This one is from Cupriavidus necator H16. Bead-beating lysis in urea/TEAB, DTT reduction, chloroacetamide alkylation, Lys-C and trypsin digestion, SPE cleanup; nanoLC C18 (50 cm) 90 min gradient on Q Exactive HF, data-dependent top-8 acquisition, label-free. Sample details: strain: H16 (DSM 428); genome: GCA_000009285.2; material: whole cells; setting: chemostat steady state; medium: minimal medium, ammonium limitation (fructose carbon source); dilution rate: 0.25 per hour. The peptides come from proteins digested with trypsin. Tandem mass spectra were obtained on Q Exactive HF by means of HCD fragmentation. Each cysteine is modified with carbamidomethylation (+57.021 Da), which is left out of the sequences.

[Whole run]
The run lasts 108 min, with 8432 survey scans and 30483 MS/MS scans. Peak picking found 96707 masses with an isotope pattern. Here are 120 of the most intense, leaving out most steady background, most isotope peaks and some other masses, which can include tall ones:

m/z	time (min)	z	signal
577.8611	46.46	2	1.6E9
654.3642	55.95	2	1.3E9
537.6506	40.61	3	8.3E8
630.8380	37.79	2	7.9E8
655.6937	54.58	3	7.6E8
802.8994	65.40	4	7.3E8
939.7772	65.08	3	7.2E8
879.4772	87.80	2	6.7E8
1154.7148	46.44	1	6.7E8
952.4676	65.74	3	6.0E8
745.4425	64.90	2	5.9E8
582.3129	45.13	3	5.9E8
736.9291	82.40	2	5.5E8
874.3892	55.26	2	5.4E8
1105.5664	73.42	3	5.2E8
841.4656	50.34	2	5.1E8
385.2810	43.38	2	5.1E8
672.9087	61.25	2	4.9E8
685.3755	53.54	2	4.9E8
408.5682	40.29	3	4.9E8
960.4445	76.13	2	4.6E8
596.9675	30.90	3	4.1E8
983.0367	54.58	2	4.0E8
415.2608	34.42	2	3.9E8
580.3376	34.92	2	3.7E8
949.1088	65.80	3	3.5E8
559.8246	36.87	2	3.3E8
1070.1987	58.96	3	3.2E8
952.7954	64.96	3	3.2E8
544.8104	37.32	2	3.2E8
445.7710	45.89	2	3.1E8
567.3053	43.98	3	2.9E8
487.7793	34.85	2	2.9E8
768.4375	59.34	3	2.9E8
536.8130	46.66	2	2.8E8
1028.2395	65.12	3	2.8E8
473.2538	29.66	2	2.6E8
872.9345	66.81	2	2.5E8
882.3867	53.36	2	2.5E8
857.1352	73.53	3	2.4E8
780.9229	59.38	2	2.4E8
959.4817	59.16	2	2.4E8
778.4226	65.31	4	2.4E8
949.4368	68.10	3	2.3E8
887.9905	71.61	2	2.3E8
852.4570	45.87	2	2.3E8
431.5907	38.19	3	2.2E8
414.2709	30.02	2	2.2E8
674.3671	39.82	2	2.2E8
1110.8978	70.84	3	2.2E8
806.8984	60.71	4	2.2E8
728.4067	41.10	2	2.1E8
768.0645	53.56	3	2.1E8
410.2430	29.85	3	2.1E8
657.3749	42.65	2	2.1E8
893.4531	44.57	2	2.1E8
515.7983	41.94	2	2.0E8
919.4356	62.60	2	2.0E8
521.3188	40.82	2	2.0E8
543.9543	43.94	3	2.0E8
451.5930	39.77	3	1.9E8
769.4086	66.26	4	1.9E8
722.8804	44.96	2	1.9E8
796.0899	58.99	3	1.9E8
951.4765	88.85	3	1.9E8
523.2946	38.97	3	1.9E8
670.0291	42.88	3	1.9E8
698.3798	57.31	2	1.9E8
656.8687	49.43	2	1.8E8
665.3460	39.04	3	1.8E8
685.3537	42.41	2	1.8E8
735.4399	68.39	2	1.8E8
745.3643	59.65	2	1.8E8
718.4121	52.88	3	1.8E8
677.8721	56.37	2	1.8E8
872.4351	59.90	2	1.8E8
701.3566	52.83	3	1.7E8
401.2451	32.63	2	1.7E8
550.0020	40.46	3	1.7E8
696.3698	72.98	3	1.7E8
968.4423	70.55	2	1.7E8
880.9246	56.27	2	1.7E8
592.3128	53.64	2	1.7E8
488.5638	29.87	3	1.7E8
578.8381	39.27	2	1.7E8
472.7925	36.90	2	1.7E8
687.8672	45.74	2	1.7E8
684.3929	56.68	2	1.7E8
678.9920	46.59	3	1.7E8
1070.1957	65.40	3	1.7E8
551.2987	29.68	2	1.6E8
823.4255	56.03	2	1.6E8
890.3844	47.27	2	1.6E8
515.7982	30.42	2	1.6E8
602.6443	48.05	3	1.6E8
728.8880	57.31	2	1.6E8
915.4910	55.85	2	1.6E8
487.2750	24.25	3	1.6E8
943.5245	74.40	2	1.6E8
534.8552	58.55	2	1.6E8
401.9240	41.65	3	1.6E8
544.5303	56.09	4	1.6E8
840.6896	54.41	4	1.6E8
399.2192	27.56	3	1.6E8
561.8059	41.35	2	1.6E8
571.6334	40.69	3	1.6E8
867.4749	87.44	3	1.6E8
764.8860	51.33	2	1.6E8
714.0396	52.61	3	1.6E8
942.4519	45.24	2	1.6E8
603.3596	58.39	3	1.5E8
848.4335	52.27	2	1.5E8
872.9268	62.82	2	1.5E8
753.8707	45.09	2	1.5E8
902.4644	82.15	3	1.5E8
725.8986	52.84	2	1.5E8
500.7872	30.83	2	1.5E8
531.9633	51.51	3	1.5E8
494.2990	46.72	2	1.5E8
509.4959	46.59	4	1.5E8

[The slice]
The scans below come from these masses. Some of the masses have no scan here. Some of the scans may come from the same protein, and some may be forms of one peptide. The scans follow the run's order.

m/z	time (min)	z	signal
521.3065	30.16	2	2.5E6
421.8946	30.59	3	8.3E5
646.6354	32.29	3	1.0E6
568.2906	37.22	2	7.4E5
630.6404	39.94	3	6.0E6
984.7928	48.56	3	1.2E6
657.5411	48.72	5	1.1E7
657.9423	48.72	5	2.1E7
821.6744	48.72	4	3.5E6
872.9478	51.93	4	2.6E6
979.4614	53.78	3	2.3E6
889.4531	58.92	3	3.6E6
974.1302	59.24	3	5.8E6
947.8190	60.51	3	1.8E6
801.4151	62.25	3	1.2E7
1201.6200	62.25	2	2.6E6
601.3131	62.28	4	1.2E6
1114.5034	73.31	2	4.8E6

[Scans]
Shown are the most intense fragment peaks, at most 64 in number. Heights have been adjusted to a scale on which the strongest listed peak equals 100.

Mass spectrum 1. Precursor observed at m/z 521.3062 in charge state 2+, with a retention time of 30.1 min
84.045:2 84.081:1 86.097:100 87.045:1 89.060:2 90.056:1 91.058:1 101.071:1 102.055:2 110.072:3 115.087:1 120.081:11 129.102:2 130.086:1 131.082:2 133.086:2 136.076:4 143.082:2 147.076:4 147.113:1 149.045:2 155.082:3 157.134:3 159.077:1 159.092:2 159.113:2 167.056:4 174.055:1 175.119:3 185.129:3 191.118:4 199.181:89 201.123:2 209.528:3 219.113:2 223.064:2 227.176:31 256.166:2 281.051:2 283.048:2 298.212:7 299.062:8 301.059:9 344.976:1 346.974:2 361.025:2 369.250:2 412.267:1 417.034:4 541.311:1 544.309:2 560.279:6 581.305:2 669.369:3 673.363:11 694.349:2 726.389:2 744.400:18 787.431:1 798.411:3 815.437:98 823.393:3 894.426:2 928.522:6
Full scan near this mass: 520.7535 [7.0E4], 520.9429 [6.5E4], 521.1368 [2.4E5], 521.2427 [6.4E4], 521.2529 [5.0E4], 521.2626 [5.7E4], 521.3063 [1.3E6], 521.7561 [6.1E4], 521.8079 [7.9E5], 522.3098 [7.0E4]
Annotation: 90.06: y1+ +A | 147.08: y2+ +G | 560.28: y5+ +REQ | 673.36: y6+ +L | 744.40: y7+ +A | 815.44: y8+ +A | 928.52: y9+ +I | 227.18: b2+ +II | 298.21: b3+ +A | 369.25: b4+ +A | 726.39: y7-H2O+ | 798.41: y8-NH3+ | 199.18: a2+ | 115.09: internal-AA-CO | 143.08: internal-AA | 157.13: internal-IA-CO | 185.13: internal-IA | 256.17: internal-IAA | 412.27: internal-AALR | 84.05: imm(E-H2O) | 86.10: imm(L/I) | 101.07: imm(Q) | 102.06: imm(E)
Assignment: IIAALREQGA
Conf.: 0.99
Not ruled out: none

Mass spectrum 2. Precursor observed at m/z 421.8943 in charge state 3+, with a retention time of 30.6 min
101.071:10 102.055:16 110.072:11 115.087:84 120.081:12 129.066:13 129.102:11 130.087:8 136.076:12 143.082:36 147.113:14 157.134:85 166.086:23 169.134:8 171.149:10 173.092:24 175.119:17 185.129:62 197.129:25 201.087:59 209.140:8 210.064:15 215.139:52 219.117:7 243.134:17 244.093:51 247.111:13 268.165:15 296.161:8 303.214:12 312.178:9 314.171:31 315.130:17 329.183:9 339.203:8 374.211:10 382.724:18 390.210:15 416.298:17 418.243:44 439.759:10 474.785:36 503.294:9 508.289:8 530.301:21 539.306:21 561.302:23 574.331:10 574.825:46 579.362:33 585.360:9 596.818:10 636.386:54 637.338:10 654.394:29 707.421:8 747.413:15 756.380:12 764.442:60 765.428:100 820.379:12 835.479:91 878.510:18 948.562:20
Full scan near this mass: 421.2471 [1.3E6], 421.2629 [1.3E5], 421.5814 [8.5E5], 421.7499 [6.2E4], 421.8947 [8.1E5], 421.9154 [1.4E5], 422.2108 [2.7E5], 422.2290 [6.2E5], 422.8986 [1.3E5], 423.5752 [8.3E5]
Annotation: 147.11: y1+ +K | 303.21: y2+ +R | 416.30: y3+ +I | 579.36: y4+ +Y | 636.39: y5+ +G | 765.43: y6+ +E | 878.51: y7+ +I | 439.76: y7++ | 561.30: y10++ +GDA | 596.82: y11++ +A | 143.08: b2+ +AA | 315.13: b4+ +GD | 129.10: y1-H2O+ | 130.09: y1-NH3+ | 747.41: y6-H2O+ | 374.21: y6-H2O++ | 115.09: a2+ | 244.09: internal-AGD | 296.16: internal-AIE-H2O | 314.17: internal-AIE | 102.06: imm(E) | 136.08: imm(Y)
Assignment: AAGDAIEGYIRK
Conf.: 0.99
Not ruled out: none

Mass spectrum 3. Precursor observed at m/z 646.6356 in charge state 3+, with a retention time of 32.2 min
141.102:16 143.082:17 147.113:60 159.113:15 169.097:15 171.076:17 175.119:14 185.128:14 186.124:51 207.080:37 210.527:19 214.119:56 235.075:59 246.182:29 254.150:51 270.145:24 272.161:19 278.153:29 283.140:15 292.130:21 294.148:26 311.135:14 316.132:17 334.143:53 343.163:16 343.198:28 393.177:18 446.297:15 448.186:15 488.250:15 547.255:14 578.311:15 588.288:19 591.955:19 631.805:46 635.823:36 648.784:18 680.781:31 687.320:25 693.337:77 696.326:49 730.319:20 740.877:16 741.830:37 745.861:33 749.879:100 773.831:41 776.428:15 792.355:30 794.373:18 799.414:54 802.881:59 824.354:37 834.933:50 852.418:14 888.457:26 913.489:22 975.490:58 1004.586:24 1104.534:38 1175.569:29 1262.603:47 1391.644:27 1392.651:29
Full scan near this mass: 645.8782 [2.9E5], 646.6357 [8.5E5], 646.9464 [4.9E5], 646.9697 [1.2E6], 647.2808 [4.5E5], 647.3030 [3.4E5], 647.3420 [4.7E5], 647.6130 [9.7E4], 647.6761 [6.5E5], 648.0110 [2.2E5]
Annotation: 147.11: y1+ +K | 246.18: y2+ +V | 446.30: y4+ +TV | 888.46: y7+ +SW[Dioxidation]H | 975.49: y8+ +S | 488.25: y8++ | 1104.53: y9+ +E | 1175.57: y10+ +A | 588.29: y10++ | 1262.60: y11+ +S | 631.81: y11++ | 1391.64: y12+ +E | 696.33: y12++ | 745.86: y13++ +V | 802.88: y14++ +N | 852.42: y15++ +V | 235.08: b2+ +M[Oxidation]S | 334.14: b3+ +V | 448.19: b4+ +N | 547.26: b5+ +V | 687.32: y12-H2O++ | 794.37: y14-NH3++ | 171.08: b2-CH4SO+ | 270.15: b3-CH4SO+ | 316.13: b3-H2O+ | 207.08: a2+ | 186.12: internal-VN-CO | 214.12: internal-VN | 343.16: internal-NVE | 1392.65: y12+ iso1
Assignment: M[Oxidation]SVNVESAESSW[Dioxidation]HTVVK
Conf.: 0.85
Not ruled out: another sequence or form (prob. 0.15)

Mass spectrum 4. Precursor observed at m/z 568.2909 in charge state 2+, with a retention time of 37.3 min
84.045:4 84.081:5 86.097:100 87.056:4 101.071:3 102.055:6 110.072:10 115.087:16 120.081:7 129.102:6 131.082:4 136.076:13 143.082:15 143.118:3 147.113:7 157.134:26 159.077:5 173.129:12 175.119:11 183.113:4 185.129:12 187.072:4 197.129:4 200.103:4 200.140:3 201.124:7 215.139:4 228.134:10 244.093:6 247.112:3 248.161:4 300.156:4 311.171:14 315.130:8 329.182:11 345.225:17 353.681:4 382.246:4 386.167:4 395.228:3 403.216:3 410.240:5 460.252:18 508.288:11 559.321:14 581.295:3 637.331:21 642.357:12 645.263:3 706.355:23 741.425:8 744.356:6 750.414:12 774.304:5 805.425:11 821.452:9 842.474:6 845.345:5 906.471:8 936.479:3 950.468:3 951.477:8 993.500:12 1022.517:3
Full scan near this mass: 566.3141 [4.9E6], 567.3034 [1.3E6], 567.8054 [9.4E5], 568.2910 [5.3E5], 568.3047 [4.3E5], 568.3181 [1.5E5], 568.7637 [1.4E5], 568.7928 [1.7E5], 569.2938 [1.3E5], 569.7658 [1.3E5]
Compared with scan 2, the neutral mass is about 128.09 Da lighter. Shared peaks include scan 2's b2+ and b4+. Shifted by that mass: scan 2's y2+ to 175.12 (y1+ here), y5+ to 508.29 (y4+ here), y6+ to 637.33 (y5+ here), y7+ to 750.41 (y6+ here).
Annotation: 175.12: y1+ +R | 508.29: y4+ +GYI | 637.33: y5+ +E | 750.41: y6+ +I | 821.45: y7+ +A | 936.48: y8+ +D | 993.50: y9+ +G | 143.08: b2+ +AA | 200.10: b3+ +G | 315.13: b4+ +D | 386.17: b5+ +A | 115.09: a2+ | 244.09: internal-AGD | 300.16: internal-DAI | 84.05: imm(E-H2O) | 86.10: imm(L/I) | 102.06: imm(E) | 136.08: imm(Y)
Assignment: AAGDAIEGYIR
Conf.: 0.98
Not ruled out: none

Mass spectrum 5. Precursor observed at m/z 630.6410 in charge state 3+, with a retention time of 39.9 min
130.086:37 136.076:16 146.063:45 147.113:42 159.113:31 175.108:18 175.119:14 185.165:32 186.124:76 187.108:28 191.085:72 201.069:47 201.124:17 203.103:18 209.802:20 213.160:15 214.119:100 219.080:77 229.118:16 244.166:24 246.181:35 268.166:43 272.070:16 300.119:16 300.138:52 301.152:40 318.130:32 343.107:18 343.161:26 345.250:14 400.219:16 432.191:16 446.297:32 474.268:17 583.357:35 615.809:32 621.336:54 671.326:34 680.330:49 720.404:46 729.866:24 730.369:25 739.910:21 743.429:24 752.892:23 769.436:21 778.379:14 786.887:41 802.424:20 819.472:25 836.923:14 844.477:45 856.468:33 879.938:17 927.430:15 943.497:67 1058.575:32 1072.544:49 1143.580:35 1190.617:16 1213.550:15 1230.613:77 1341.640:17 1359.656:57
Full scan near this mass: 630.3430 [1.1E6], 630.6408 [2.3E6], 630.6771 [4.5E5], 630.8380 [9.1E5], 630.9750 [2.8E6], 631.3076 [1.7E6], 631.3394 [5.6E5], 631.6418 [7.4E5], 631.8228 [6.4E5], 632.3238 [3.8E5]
Compared with scan 3, this peptide measures about 47.98 Da lighter. Recurring here: that scan's y1+, y2+ and y4+.
Annotation: 147.11: y1+ +K | 246.18: y2+ +V | 345.25: y3+ +V | 446.30: y4+ +T | 583.36: y5+ +H | 769.44: y6+ +W | 856.47: y7+ +S | 943.50: y8+ +S | 1072.54: y9+ +E | 1143.58: y10+ +A | 1230.61: y11+ +S | 615.81: y11++ | 1359.66: y12+ +E | 680.33: y12++ | 729.87: y13++ +V | 786.89: y14++ +N | 879.94: y16++ +SV | 219.08: b2+ +MS | 432.19: b4+ +VN | 130.09: y1-NH3+ | 1341.64: y12-H2O+ | 671.33: y12-H2O++ | 778.38: y14-NH3++ | 201.07: b2-H2O+ | 300.14: b3-H2O+ | 191.09: a2+ | 159.11: internal-SV-CO | 186.12: internal-VN-CO | 187.11: internal-SV | 201.12: internal-TV | 214.12: internal-VN | 229.12: internal-VE | 301.15: internal-SVN | 343.16: internal-NVE | 400.22: internal-SVNV | 730.37: y13++ iso1
Assignment: MSVNVESAESSWHTVVK
Conf.: 0.99
Not ruled out: none
Apparently also in the isolation window: ATLVADKNEQVVFEVAR, 3+, precursor 630.34. Ions: 175.12: y1+ | 474.27: y4+ | 621.34: y5+ | 720.40: y6+ | 819.47: y7+ | 1190.62: y10+

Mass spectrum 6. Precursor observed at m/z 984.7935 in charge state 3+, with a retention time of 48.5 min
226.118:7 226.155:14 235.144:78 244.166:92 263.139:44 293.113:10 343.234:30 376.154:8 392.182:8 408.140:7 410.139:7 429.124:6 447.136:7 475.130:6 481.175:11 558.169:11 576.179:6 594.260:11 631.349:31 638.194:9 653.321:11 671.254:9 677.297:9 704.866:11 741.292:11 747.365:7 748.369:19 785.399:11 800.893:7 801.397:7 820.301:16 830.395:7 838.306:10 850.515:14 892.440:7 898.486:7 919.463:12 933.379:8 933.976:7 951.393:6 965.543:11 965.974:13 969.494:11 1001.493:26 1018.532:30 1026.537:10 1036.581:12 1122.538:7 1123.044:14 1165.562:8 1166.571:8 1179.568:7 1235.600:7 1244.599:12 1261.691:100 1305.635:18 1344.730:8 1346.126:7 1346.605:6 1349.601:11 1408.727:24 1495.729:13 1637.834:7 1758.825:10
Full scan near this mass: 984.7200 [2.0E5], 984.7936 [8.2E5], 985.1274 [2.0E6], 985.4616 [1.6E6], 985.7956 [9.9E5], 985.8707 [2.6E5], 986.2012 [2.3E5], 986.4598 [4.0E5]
Annotation: 244.17: y2+ +PK | 343.23: y3+ +V | 850.52: y8+ | 965.54: y9+ +D | 1036.58: y10+ +A | 1261.69: y12+ +PQ | 631.35: y12++ | 1408.73: y13+ +M[Oxidation] | 704.87: y13++ | 892.44: y16++ +M[Oxidation]DI | 965.97: y17++ +F | 1001.49: y18++ +A | 263.14: b2+ +VY | 392.18: b3+ +E | 838.31: b7+ | 951.39: b8+ +I | 226.16: y2-H2O+ | 1344.73: y13-CH4SO+ | 933.98: y17-CH4SO++ | 969.49: y18-CH4SO++ | 820.30: b7-H2O+ | 933.38: b8-H2O+ | 1346.61: b24-NH3++ | 235.14: a2+ | 226.12: internal-PQ | 293.11: internal-YE | 376.15: internal-M[Oxidation]DI | 408.14: internal-YED | 410.14: internal-FM[Oxidation]D | 447.14: internal-DDDT | 475.13: internal-EDDD | 481.18: internal-AFM[Oxidation]D
Assignment: VYEDDDTIAFM[Oxidation]DIM[Oxidation]PQADGHTLVVPK
Conf.: 0.99
Not ruled out: none

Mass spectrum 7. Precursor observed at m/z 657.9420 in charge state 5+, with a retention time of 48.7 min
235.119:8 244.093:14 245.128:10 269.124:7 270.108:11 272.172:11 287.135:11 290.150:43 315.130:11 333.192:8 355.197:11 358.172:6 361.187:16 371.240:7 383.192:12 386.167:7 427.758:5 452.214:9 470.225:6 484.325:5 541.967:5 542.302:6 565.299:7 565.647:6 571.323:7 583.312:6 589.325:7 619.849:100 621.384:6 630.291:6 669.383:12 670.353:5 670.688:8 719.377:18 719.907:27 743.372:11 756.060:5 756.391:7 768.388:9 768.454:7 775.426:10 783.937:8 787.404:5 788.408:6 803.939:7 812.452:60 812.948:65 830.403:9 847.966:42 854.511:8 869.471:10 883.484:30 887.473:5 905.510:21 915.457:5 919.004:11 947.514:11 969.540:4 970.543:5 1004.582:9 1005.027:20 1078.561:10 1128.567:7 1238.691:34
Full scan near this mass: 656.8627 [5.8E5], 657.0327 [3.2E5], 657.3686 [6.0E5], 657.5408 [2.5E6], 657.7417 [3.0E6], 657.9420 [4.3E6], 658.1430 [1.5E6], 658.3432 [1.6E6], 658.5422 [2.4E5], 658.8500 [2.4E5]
Annotation: 272.17: y2+ +PR | 371.24: y3+ +V | 484.33: y4+ +I | 621.38: y5+ +H | 768.45: y6+ +F | 905.51: y7+ +H | 1004.58: y8+ +V | 571.32: y9++ +H | 1238.69: y10+ +P | 619.85: y10++ | 669.38: y11++ +V | 719.91: y12++ +T | 783.94: y13++ +Q | 812.45: y14++ +G | 541.97: y14+++ | 847.97: y15++ +A | 565.65: y15+++ | 883.48: y16++ +A | 589.33: y16+++ | 919.00: y17++ +A | 947.51: y18++ +G | 1005.03: y19++ +N[Deamidated] | 670.35: y19+++ | 1078.56: y20++ +F | 719.38: y20+++ | 290.15: b3+ +AAF | 361.19: b4+ +A | 630.29: b7+ +PDG | 743.37: b8+ +I | 830.40: b9+ +S | 1128.57: b12+ +IGQ | 775.43: y13-NH3++ | 803.94: y14-NH3++ | 333.19: a4+ | 235.12: internal-PH | 244.09: internal-N[Deamidated]GA | 269.12: internal-GQT-H2O | 270.11: internal-PDG | 287.14: internal-GQT | 315.13: internal-N[Deamidated]GAA | 358.17: internal-AGQT | 383.19: internal-PDGI | 470.23: internal-PDGIS | 583.31: internal-PDGISI | 542.30: y14+++ iso1 | 670.69: y19+++ iso1 | 812.95: y14++ iso1
Assignment: AAFAPDGISIGQFN[Deamidated]GAAAGQTVPHVHFHIVPR with an M+2 precursor
Conf.: 0.90
Not ruled out: none

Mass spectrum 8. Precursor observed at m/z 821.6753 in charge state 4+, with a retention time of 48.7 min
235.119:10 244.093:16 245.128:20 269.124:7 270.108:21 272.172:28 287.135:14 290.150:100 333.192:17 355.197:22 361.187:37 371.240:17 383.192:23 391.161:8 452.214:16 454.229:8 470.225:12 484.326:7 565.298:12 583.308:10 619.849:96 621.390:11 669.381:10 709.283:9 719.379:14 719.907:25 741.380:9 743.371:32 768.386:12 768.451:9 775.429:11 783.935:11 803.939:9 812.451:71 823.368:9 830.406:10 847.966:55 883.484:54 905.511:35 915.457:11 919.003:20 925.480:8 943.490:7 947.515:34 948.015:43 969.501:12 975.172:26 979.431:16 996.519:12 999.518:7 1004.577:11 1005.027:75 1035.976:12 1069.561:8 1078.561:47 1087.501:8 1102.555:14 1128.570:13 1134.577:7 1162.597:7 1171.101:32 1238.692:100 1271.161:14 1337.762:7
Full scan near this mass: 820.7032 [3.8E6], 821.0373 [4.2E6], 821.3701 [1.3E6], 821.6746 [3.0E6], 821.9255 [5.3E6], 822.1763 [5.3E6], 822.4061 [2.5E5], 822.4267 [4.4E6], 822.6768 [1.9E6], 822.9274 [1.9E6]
Annotation: 272.17: y2+ +PR | 371.24: y3+ +V | 484.33: y4+ +I | 621.39: y5+ +H | 768.45: y6+ +F | 905.51: y7+ +H | 1004.58: y8+ +V | 1238.69: y10+ +PH | 619.85: y10++ | 1337.76: y11+ +V | 669.38: y11++ | 719.91: y12++ +T | 783.94: y13++ +Q | 812.45: y14++ +G | 847.97: y15++ +A | 883.48: y16++ +A | 919.00: y17++ +A | 947.52: y18++ +G | 1005.03: y19++ +N[Deamidated] | 1078.56: y20++ +F | 719.38: y20+++ | 1171.10: y22++ +GQ | 1271.16: y24++ +SI | 975.17: y28+++ | 290.15: b3+ +AAF | 361.19: b4+ +A | 743.37: b8+ | 830.41: b9+ +S | 943.49: b10+ +I | 1128.57: b12+ +GQ | 775.43: y13-NH3++ | 803.94: y14-NH3++ | 996.52: y19-NH3++ | 1069.56: y20-H2O++ | 1162.60: y22-NH3++ | 925.48: b10-H2O+ | 333.19: a4+ | 235.12: internal-PH | 244.09: internal-N[Deamidated]GA | 269.12: internal-GQT-H2O | 270.11: internal-PDG | 287.14: internal-GQT | 383.19: internal-PDGI | 391.16: internal-QFN[Deamidated] | 470.23: internal-PDGIS | 583.31: internal-PDGISI | 948.02: y18++ iso1
Assignment: AAFAPDGISIGQFN[Deamidated]GAAAGQTVPHVHFHIVPR
Conf.: 0.98
Not ruled out: none

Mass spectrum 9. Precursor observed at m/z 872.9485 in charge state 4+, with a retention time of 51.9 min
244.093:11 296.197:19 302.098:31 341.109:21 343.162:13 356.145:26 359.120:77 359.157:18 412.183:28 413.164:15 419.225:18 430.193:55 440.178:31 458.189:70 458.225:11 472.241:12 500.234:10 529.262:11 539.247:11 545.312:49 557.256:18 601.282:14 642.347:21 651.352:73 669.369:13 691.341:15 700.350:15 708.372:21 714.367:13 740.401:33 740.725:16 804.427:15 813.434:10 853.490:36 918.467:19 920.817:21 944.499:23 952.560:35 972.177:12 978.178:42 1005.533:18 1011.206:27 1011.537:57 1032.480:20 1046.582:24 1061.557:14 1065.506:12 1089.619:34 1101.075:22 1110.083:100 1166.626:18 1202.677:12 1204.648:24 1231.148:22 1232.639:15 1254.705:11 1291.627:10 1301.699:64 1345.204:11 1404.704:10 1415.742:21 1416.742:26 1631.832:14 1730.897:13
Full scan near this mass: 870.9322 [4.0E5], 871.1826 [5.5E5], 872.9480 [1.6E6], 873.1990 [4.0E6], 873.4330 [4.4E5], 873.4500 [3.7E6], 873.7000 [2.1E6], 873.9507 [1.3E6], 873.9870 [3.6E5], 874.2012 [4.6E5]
Annotation: no assignments
Assignment: unassigned

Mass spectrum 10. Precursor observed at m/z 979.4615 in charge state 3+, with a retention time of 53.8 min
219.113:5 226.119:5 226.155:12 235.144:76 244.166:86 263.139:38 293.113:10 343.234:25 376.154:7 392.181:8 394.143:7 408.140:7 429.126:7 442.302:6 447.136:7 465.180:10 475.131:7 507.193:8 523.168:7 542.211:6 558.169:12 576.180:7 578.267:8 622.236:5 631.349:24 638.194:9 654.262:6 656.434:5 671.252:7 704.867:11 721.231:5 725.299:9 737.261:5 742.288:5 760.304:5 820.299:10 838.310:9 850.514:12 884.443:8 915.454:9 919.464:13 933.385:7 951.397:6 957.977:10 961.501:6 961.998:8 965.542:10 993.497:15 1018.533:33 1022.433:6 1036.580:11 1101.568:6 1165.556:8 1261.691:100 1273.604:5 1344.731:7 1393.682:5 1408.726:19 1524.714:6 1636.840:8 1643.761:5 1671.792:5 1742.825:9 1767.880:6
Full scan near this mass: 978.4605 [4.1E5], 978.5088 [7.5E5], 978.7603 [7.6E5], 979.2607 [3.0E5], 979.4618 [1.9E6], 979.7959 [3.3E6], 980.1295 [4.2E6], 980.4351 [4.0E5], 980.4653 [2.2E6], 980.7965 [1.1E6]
Relative to scan 6, this peptide measures about 16.00 Da lighter. Shared peaks include that scan's y3+, y8+, y9+, y10+, y12+, y12++, y13+ and y13++. Moved by the same mass, divided by the ion's charge: scan 6's y16++ to 884.44, y17++ to 957.98, y18++ to 993.50.
Annotation: 244.17: y2+ +PK | 343.23: y3+ +V | 442.30: y4+ +V | 656.43: y6+ +TL | 850.51: y8+ +GH | 965.54: y9+ +D | 1036.58: y10+ +A | 1261.69: y12+ +PQ | 631.35: y12++ | 1408.73: y13+ +M[Oxidation] | 704.87: y13++ | 1636.84: y15+ +DI | 1767.88: y16+ +M | 884.44: y16++ | 957.98: y17++ +F | 993.50: y18++ +A | 263.14: b2+ +VY | 392.18: b3+ +E | 622.24: b5+ +DD | 737.26: b6+ +D | 838.31: b7+ +T | 951.40: b8+ +I | 1022.43: b9+ +A | 226.16: y2-H2O+ | 1344.73: y13-CH4SO+ | 961.50: y18-CH4SO++ | 820.30: b7-H2O+ | 933.39: b8-H2O+ | 235.14: a2+ | 219.11: internal-AF | 226.12: internal-PQ | 293.11: internal-YE | 376.15: internal-DIM[Oxidation] | 394.14: internal-FMD | 408.14: internal-YED | 447.14: internal-DDDT | 465.18: internal-AFMD | 475.13: internal-EDDD | 507.19: internal-MDIM[Oxidation] | 523.17: internal-YEDD | 962.00: y18-CH4SO++ iso1
Assignment: VYEDDDTIAFMDIM[Oxidation]PQADGHTLVVPK
Conf.: 0.99
Not ruled out: none

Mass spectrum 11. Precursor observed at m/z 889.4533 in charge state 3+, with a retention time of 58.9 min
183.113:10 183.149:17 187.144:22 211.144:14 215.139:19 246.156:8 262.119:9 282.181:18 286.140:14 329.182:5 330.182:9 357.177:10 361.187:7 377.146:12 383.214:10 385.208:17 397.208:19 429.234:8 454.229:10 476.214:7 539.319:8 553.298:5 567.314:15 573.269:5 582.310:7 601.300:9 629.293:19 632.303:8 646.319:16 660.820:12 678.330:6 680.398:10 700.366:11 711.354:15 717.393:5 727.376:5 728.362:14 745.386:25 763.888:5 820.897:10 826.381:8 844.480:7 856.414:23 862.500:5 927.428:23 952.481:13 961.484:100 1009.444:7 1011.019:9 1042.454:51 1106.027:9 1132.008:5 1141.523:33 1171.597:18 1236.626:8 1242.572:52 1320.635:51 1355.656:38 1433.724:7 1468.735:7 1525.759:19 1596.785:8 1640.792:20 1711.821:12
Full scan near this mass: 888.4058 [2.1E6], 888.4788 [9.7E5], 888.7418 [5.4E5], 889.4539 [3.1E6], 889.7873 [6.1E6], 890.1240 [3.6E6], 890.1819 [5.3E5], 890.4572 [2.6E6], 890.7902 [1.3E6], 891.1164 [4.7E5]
Annotation: 246.16: y2+ +AR | 383.21: y3+ +H | 582.31: y5+ +QA | 711.35: y6+ +E | 826.38: y7+ +D | 927.43: y8+ +T | 1042.45: y9+ +D | 1141.52: y10+ +V | 1242.57: y11+ +T | 1355.66: y12+ +L | 678.33: y12++ | 1468.74: y13+ +I | 1525.76: y14+ +G | 1640.79: y15+ +N[Deamidated] | 820.90: y15++ | 1711.82: y16+ +A | 856.41: y16++ | 961.48: y18++ +PI | 1011.02: y19++ +V | 385.21: b4+ | 646.32: b6+ +FN | 745.39: b7+ +V | 952.48: y18-H2O++ | 629.29: b6-NH3+ | 727.38: b7-H2O+ | 728.36: b7-NH3+ | 717.39: a7+ | 183.15: internal-PI-CO | 187.14: internal-LT-CO | 211.14: internal-PI | 215.14: internal-LT | 262.12: internal-FN | 282.18: internal-PIA | 286.14: internal-GLD | 357.18: internal-IAN[Deamidated]G | 361.19: internal-FNV | 377.15: internal-DFN | 397.21: internal-PIAN[Deamidated] | 429.23: internal-LTVD | 454.23: internal-PIAN[Deamidated]G | 476.21: internal-DFNV | 567.31: internal-PIAN[Deamidated]GI
Assignment: VGLDFNVPIAN[Deamidated]GILTVDTDEQAHAR
Conf.: 0.98
Not ruled out: none

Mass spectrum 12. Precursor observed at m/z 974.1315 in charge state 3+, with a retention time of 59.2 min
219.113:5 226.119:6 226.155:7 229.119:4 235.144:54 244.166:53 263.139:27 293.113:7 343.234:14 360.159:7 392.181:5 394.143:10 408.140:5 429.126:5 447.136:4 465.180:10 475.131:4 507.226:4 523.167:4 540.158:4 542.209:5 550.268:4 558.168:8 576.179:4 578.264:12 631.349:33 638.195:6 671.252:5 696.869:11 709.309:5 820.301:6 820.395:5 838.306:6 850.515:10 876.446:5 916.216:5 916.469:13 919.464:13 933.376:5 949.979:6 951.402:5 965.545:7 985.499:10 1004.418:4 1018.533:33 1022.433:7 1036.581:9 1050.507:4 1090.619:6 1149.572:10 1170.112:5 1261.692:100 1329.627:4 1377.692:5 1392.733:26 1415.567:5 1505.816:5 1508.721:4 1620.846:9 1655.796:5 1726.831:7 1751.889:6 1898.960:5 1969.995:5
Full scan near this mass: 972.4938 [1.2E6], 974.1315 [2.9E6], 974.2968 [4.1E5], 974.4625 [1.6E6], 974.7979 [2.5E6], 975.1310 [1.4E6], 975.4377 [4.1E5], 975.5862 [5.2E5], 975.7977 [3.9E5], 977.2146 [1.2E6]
Compared with scan 10, this peptide measures about 15.99 Da lighter. Recurring here: that scan's b9+, y2+, y3+, y8+, y9+, y10+, y12+ and y12++. Shifted by that mass, divided by the ion's charge: scan 10's y13+ to 1392.73, y13++ to 696.87, y15+ to 1620.85, y16+ to 1751.89, y16++ to 876.45.
Annotation: 244.17: y2+ +PK | 343.23: y3+ +V | 850.52: y8+ | 965.55: y9+ +D | 1036.58: y10+ +A | 1261.69: y12+ +PQ | 631.35: y12++ | 1392.73: y13+ +M | 696.87: y13++ | 1505.82: y14+ +I | 1620.85: y15+ +D | 1751.89: y16+ +M | 876.45: y16++ | 1898.96: y17+ +F | 949.98: y17++ | 1970.00: y18+ +A | 985.50: y18++ | 1329.63: y24++ | 263.14: b2+ +VY | 392.18: b3+ +E | 838.31: b7+ | 951.40: b8+ +I | 1022.43: b9+ +A | 1415.57: b12+ +FMD | 226.16: y2-H2O+ | 820.30: b7-H2O+ | 933.38: b8-H2O+ | 1004.42: b9-H2O+ | 235.14: a2+ | 219.11: internal-AF | 226.12: internal-PQ | 229.12: internal-DI | 293.11: internal-YE | 360.16: internal-MDI | 394.14: internal-FMD | 408.14: internal-YED | 447.14: internal-DDDT | 465.18: internal-AFMD | 475.13: internal-EDDD | 507.23: internal-FMDI | 523.17: internal-YEDD
Assignment: VYEDDDTIAFMDIMPQADGHTLVVPK
Conf.: 0.99
Not ruled out: none

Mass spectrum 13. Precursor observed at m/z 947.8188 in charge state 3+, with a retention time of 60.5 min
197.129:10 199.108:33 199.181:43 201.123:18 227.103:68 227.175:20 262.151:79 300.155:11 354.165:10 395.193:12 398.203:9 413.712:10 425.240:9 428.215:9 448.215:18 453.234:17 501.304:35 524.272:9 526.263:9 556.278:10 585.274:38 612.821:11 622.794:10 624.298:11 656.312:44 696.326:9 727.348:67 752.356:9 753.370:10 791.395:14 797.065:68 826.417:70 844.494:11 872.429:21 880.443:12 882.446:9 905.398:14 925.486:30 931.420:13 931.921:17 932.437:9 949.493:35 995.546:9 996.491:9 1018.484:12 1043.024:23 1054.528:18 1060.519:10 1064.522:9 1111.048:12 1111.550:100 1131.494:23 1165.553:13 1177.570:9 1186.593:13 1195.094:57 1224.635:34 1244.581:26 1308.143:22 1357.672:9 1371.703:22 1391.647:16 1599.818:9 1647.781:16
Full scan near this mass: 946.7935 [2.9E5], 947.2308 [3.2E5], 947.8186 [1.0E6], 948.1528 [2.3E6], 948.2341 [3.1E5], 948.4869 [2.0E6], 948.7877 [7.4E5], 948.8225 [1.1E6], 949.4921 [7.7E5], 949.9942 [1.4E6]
Annotation: 262.15: y2+ +SR | 448.22: y4+ +AD | 585.27: y5+ +H | 656.31: y6+ +A | 727.35: y7+ +A | 826.42: y8+ +V | 413.71: y8++ | 925.49: y9+ +V | 1054.53: y10+ +E | 1111.55: y11+ +G | 556.28: y11++ | 1224.64: y12+ +L | 612.82: y12++ | 1371.70: y13+ +F | 1599.82: y15+ +DL | 996.49: y18++ +QTY | 1060.52: y19++ +Q | 1111.05: y20++ +T | 1195.09: y22++ +PA | 1308.14: y24++ +PE | 872.43: y24+++ | 227.18: b2+ +LL | 1357.67: b12+ | 199.18: a2+ | 199.11: internal-PE-CO | 227.10: internal-PE | 300.16: internal-LGE | 395.19: internal-PEPA | 398.20: internal-PATQ | 526.26: internal-PATQQ | 624.30: internal-PEPATQ
Assignment: LLPEPATQQTYDLFLGEVVAAHADSR
Conf.: 0.99
Not ruled out: none

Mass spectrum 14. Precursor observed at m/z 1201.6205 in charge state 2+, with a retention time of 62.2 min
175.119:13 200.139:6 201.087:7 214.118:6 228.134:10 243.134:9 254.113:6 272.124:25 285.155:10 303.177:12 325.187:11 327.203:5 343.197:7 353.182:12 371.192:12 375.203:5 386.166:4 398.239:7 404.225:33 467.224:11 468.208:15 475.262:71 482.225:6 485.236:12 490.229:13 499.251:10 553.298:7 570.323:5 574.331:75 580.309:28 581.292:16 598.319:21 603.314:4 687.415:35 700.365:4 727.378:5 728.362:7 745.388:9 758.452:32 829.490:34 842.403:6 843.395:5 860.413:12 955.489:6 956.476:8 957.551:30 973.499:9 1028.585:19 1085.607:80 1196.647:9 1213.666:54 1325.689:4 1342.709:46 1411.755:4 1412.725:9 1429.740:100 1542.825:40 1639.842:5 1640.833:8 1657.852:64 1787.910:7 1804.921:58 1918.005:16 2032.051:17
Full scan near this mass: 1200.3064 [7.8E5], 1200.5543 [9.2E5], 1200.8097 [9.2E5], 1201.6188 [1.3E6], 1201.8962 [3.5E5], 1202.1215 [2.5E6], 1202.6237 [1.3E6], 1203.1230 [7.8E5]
Annotation: 175.12: y1+ +R | 303.18: y2+ +Q | 404.23: y3+ +T | 475.26: y4+ +A | 574.33: y5+ +V | 687.42: y6+ +I | 758.45: y7+ +A | 829.49: y8+ +A | 957.55: y9+ +Q | 1028.59: y10+ +A | 1085.61: y11+ +G | 1213.67: y12+ +Q | 1342.71: y13+ +E | 1429.74: y14+ +S | 1542.83: y15+ +L | 1657.85: y16+ +D | 1804.92: y17+ +F | 1918.01: y18+ +L | 2032.05: y19+ +N | 201.09: b2+ +EA | 272.12: b3+ +A | 371.19: b4+ +V | 485.24: b5+ +N | 598.32: b6+ +L | 745.39: b7+ +F | 860.41: b8+ +D | 973.50: b9+ +L | 1196.65: y12-NH3+ | 1325.69: y13-NH3+ | 1412.73: y14-NH3+ | 1639.84: y16-H2O+ | 1640.83: y16-NH3+ | 254.11: b3-H2O+ | 353.18: b4-H2O+ | 467.22: b5-H2O+ | 468.21: b5-NH3+ | 580.31: b6-H2O+ | 581.29: b6-NH3+ | 727.38: b7-H2O+ | 728.36: b7-NH3+ | 842.40: b8-H2O+ | 843.40: b8-NH3+ | 955.49: b9-H2O+ | 956.48: b9-NH3+ | 343.20: a4+ | 570.32: a6+ | 200.14: internal-NL-CO | 214.12: internal-VN | 228.13: internal-NL | 285.16: internal-AVN | 327.20: internal-VNL | 375.20: internal-NLF | 386.17: internal-EQGA | 398.24: internal-AVNL | 490.23: internal-NLFD
Assignment: EAAVNLFDLSEQGAQAAIVATQR
Conf.: 0.99
Not ruled out: none

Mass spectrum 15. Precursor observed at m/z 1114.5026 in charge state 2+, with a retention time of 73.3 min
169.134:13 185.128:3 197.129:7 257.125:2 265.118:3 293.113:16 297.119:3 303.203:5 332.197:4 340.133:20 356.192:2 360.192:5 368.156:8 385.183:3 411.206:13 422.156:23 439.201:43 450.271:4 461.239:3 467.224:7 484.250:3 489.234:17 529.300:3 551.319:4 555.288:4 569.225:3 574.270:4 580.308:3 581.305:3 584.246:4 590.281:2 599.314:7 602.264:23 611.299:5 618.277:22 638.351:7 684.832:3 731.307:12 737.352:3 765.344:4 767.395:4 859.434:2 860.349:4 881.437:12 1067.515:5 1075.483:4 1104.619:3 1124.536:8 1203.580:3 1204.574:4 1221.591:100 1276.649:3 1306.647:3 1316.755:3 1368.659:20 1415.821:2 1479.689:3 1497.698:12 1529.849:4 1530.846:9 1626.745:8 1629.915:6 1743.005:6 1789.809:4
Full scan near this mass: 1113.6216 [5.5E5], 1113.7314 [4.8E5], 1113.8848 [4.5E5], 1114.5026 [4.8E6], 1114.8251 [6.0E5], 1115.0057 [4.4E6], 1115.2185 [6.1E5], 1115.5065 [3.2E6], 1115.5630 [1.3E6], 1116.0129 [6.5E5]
Annotation: no assignments
Assignment: not identified

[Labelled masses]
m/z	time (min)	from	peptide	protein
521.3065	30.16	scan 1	IIAALREQGA	Diadenosine tetraphosphate (Ap4A) hydrolase (Q0KEY9)
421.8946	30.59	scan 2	AAGDAIEGYIRK	lysM
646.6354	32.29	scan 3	M[Oxidation]SVNVESAESSW[Dioxidation]HTVVK	lysM
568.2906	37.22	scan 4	AAGDAIEGYIR	lysM
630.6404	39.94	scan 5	MSVNVESAESSWHTVVK	lysM
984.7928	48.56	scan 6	VYEDDDTIAFM[Oxidation]DIM[Oxidation]PQADGHTLVVPK	Diadenosine tetraphosphate (Ap4A) hydrolase (Q0KEY9)
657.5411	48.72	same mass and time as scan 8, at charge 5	AAFAPDGISIGQFN[Deamidated]GAAAGQTVPHVHFHIVPR	Diadenosine tetraphosphate (Ap4A) hydrolase (Q0KEY9)
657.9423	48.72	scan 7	AAFAPDGISIGQFN[Deamidated]GAAAGQTVPHVHFHIVPR with an M+2 precursor	Diadenosine tetraphosphate (Ap4A) hydrolase (Q0KEY9)
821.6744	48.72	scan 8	AAFAPDGISIGQFN[Deamidated]GAAAGQTVPHVHFHIVPR	Diadenosine tetraphosphate (Ap4A) hydrolase (Q0KEY9)
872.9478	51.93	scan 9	unknown	-
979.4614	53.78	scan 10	VYEDDDTIAFMDIM[Oxidation]PQADGHTLVVPK	Diadenosine tetraphosphate (Ap4A) hydrolase (Q0KEY9)
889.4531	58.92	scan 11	VGLDFNVPIAN[Deamidated]GILTVDTDEQAHAR	ribH
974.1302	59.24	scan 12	VYEDDDTIAFMDIMPQADGHTLVVPK	Diadenosine tetraphosphate (Ap4A) hydrolase (Q0KEY9)
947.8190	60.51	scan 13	LLPEPATQQTYDLFLGEVVAAHADSR	Conserved protein/domain typically associated with flavoprotein oxygenases, DIM6/NTAB family (Q0K701)
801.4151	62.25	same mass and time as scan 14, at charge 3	EAAVNLFDLSEQGAQAAIVATQR	Diadenosine tetraphosphate (Ap4A) hydrolase (Q0KEY9)
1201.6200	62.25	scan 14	EAAVNLFDLSEQGAQAAIVATQR	Diadenosine tetraphosphate (Ap4A) hydrolase (Q0KEY9)
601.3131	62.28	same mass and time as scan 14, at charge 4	EAAVNLFDLSEQGAQAAIVATQR	Diadenosine tetraphosphate (Ap4A) hydrolase (Q0KEY9)
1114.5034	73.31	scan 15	unknown	-

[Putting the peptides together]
- Scans 1, 6, 7, 8, 10, 12 and 14: 4 peptides of Diadenosine tetraphosphate (Ap4A) hydrolase (H16_A0281, Q0KEY9). These scans cover residues 24-72, 79-110 and 136-145 of its 145 residues.
- Scans 2, 3, 4 and 5: 3 peptides of Potassium binding protein Kbp (lysM, Q0KCT9). These scans cover residues 42-53 and 104-120 of its 167 residues.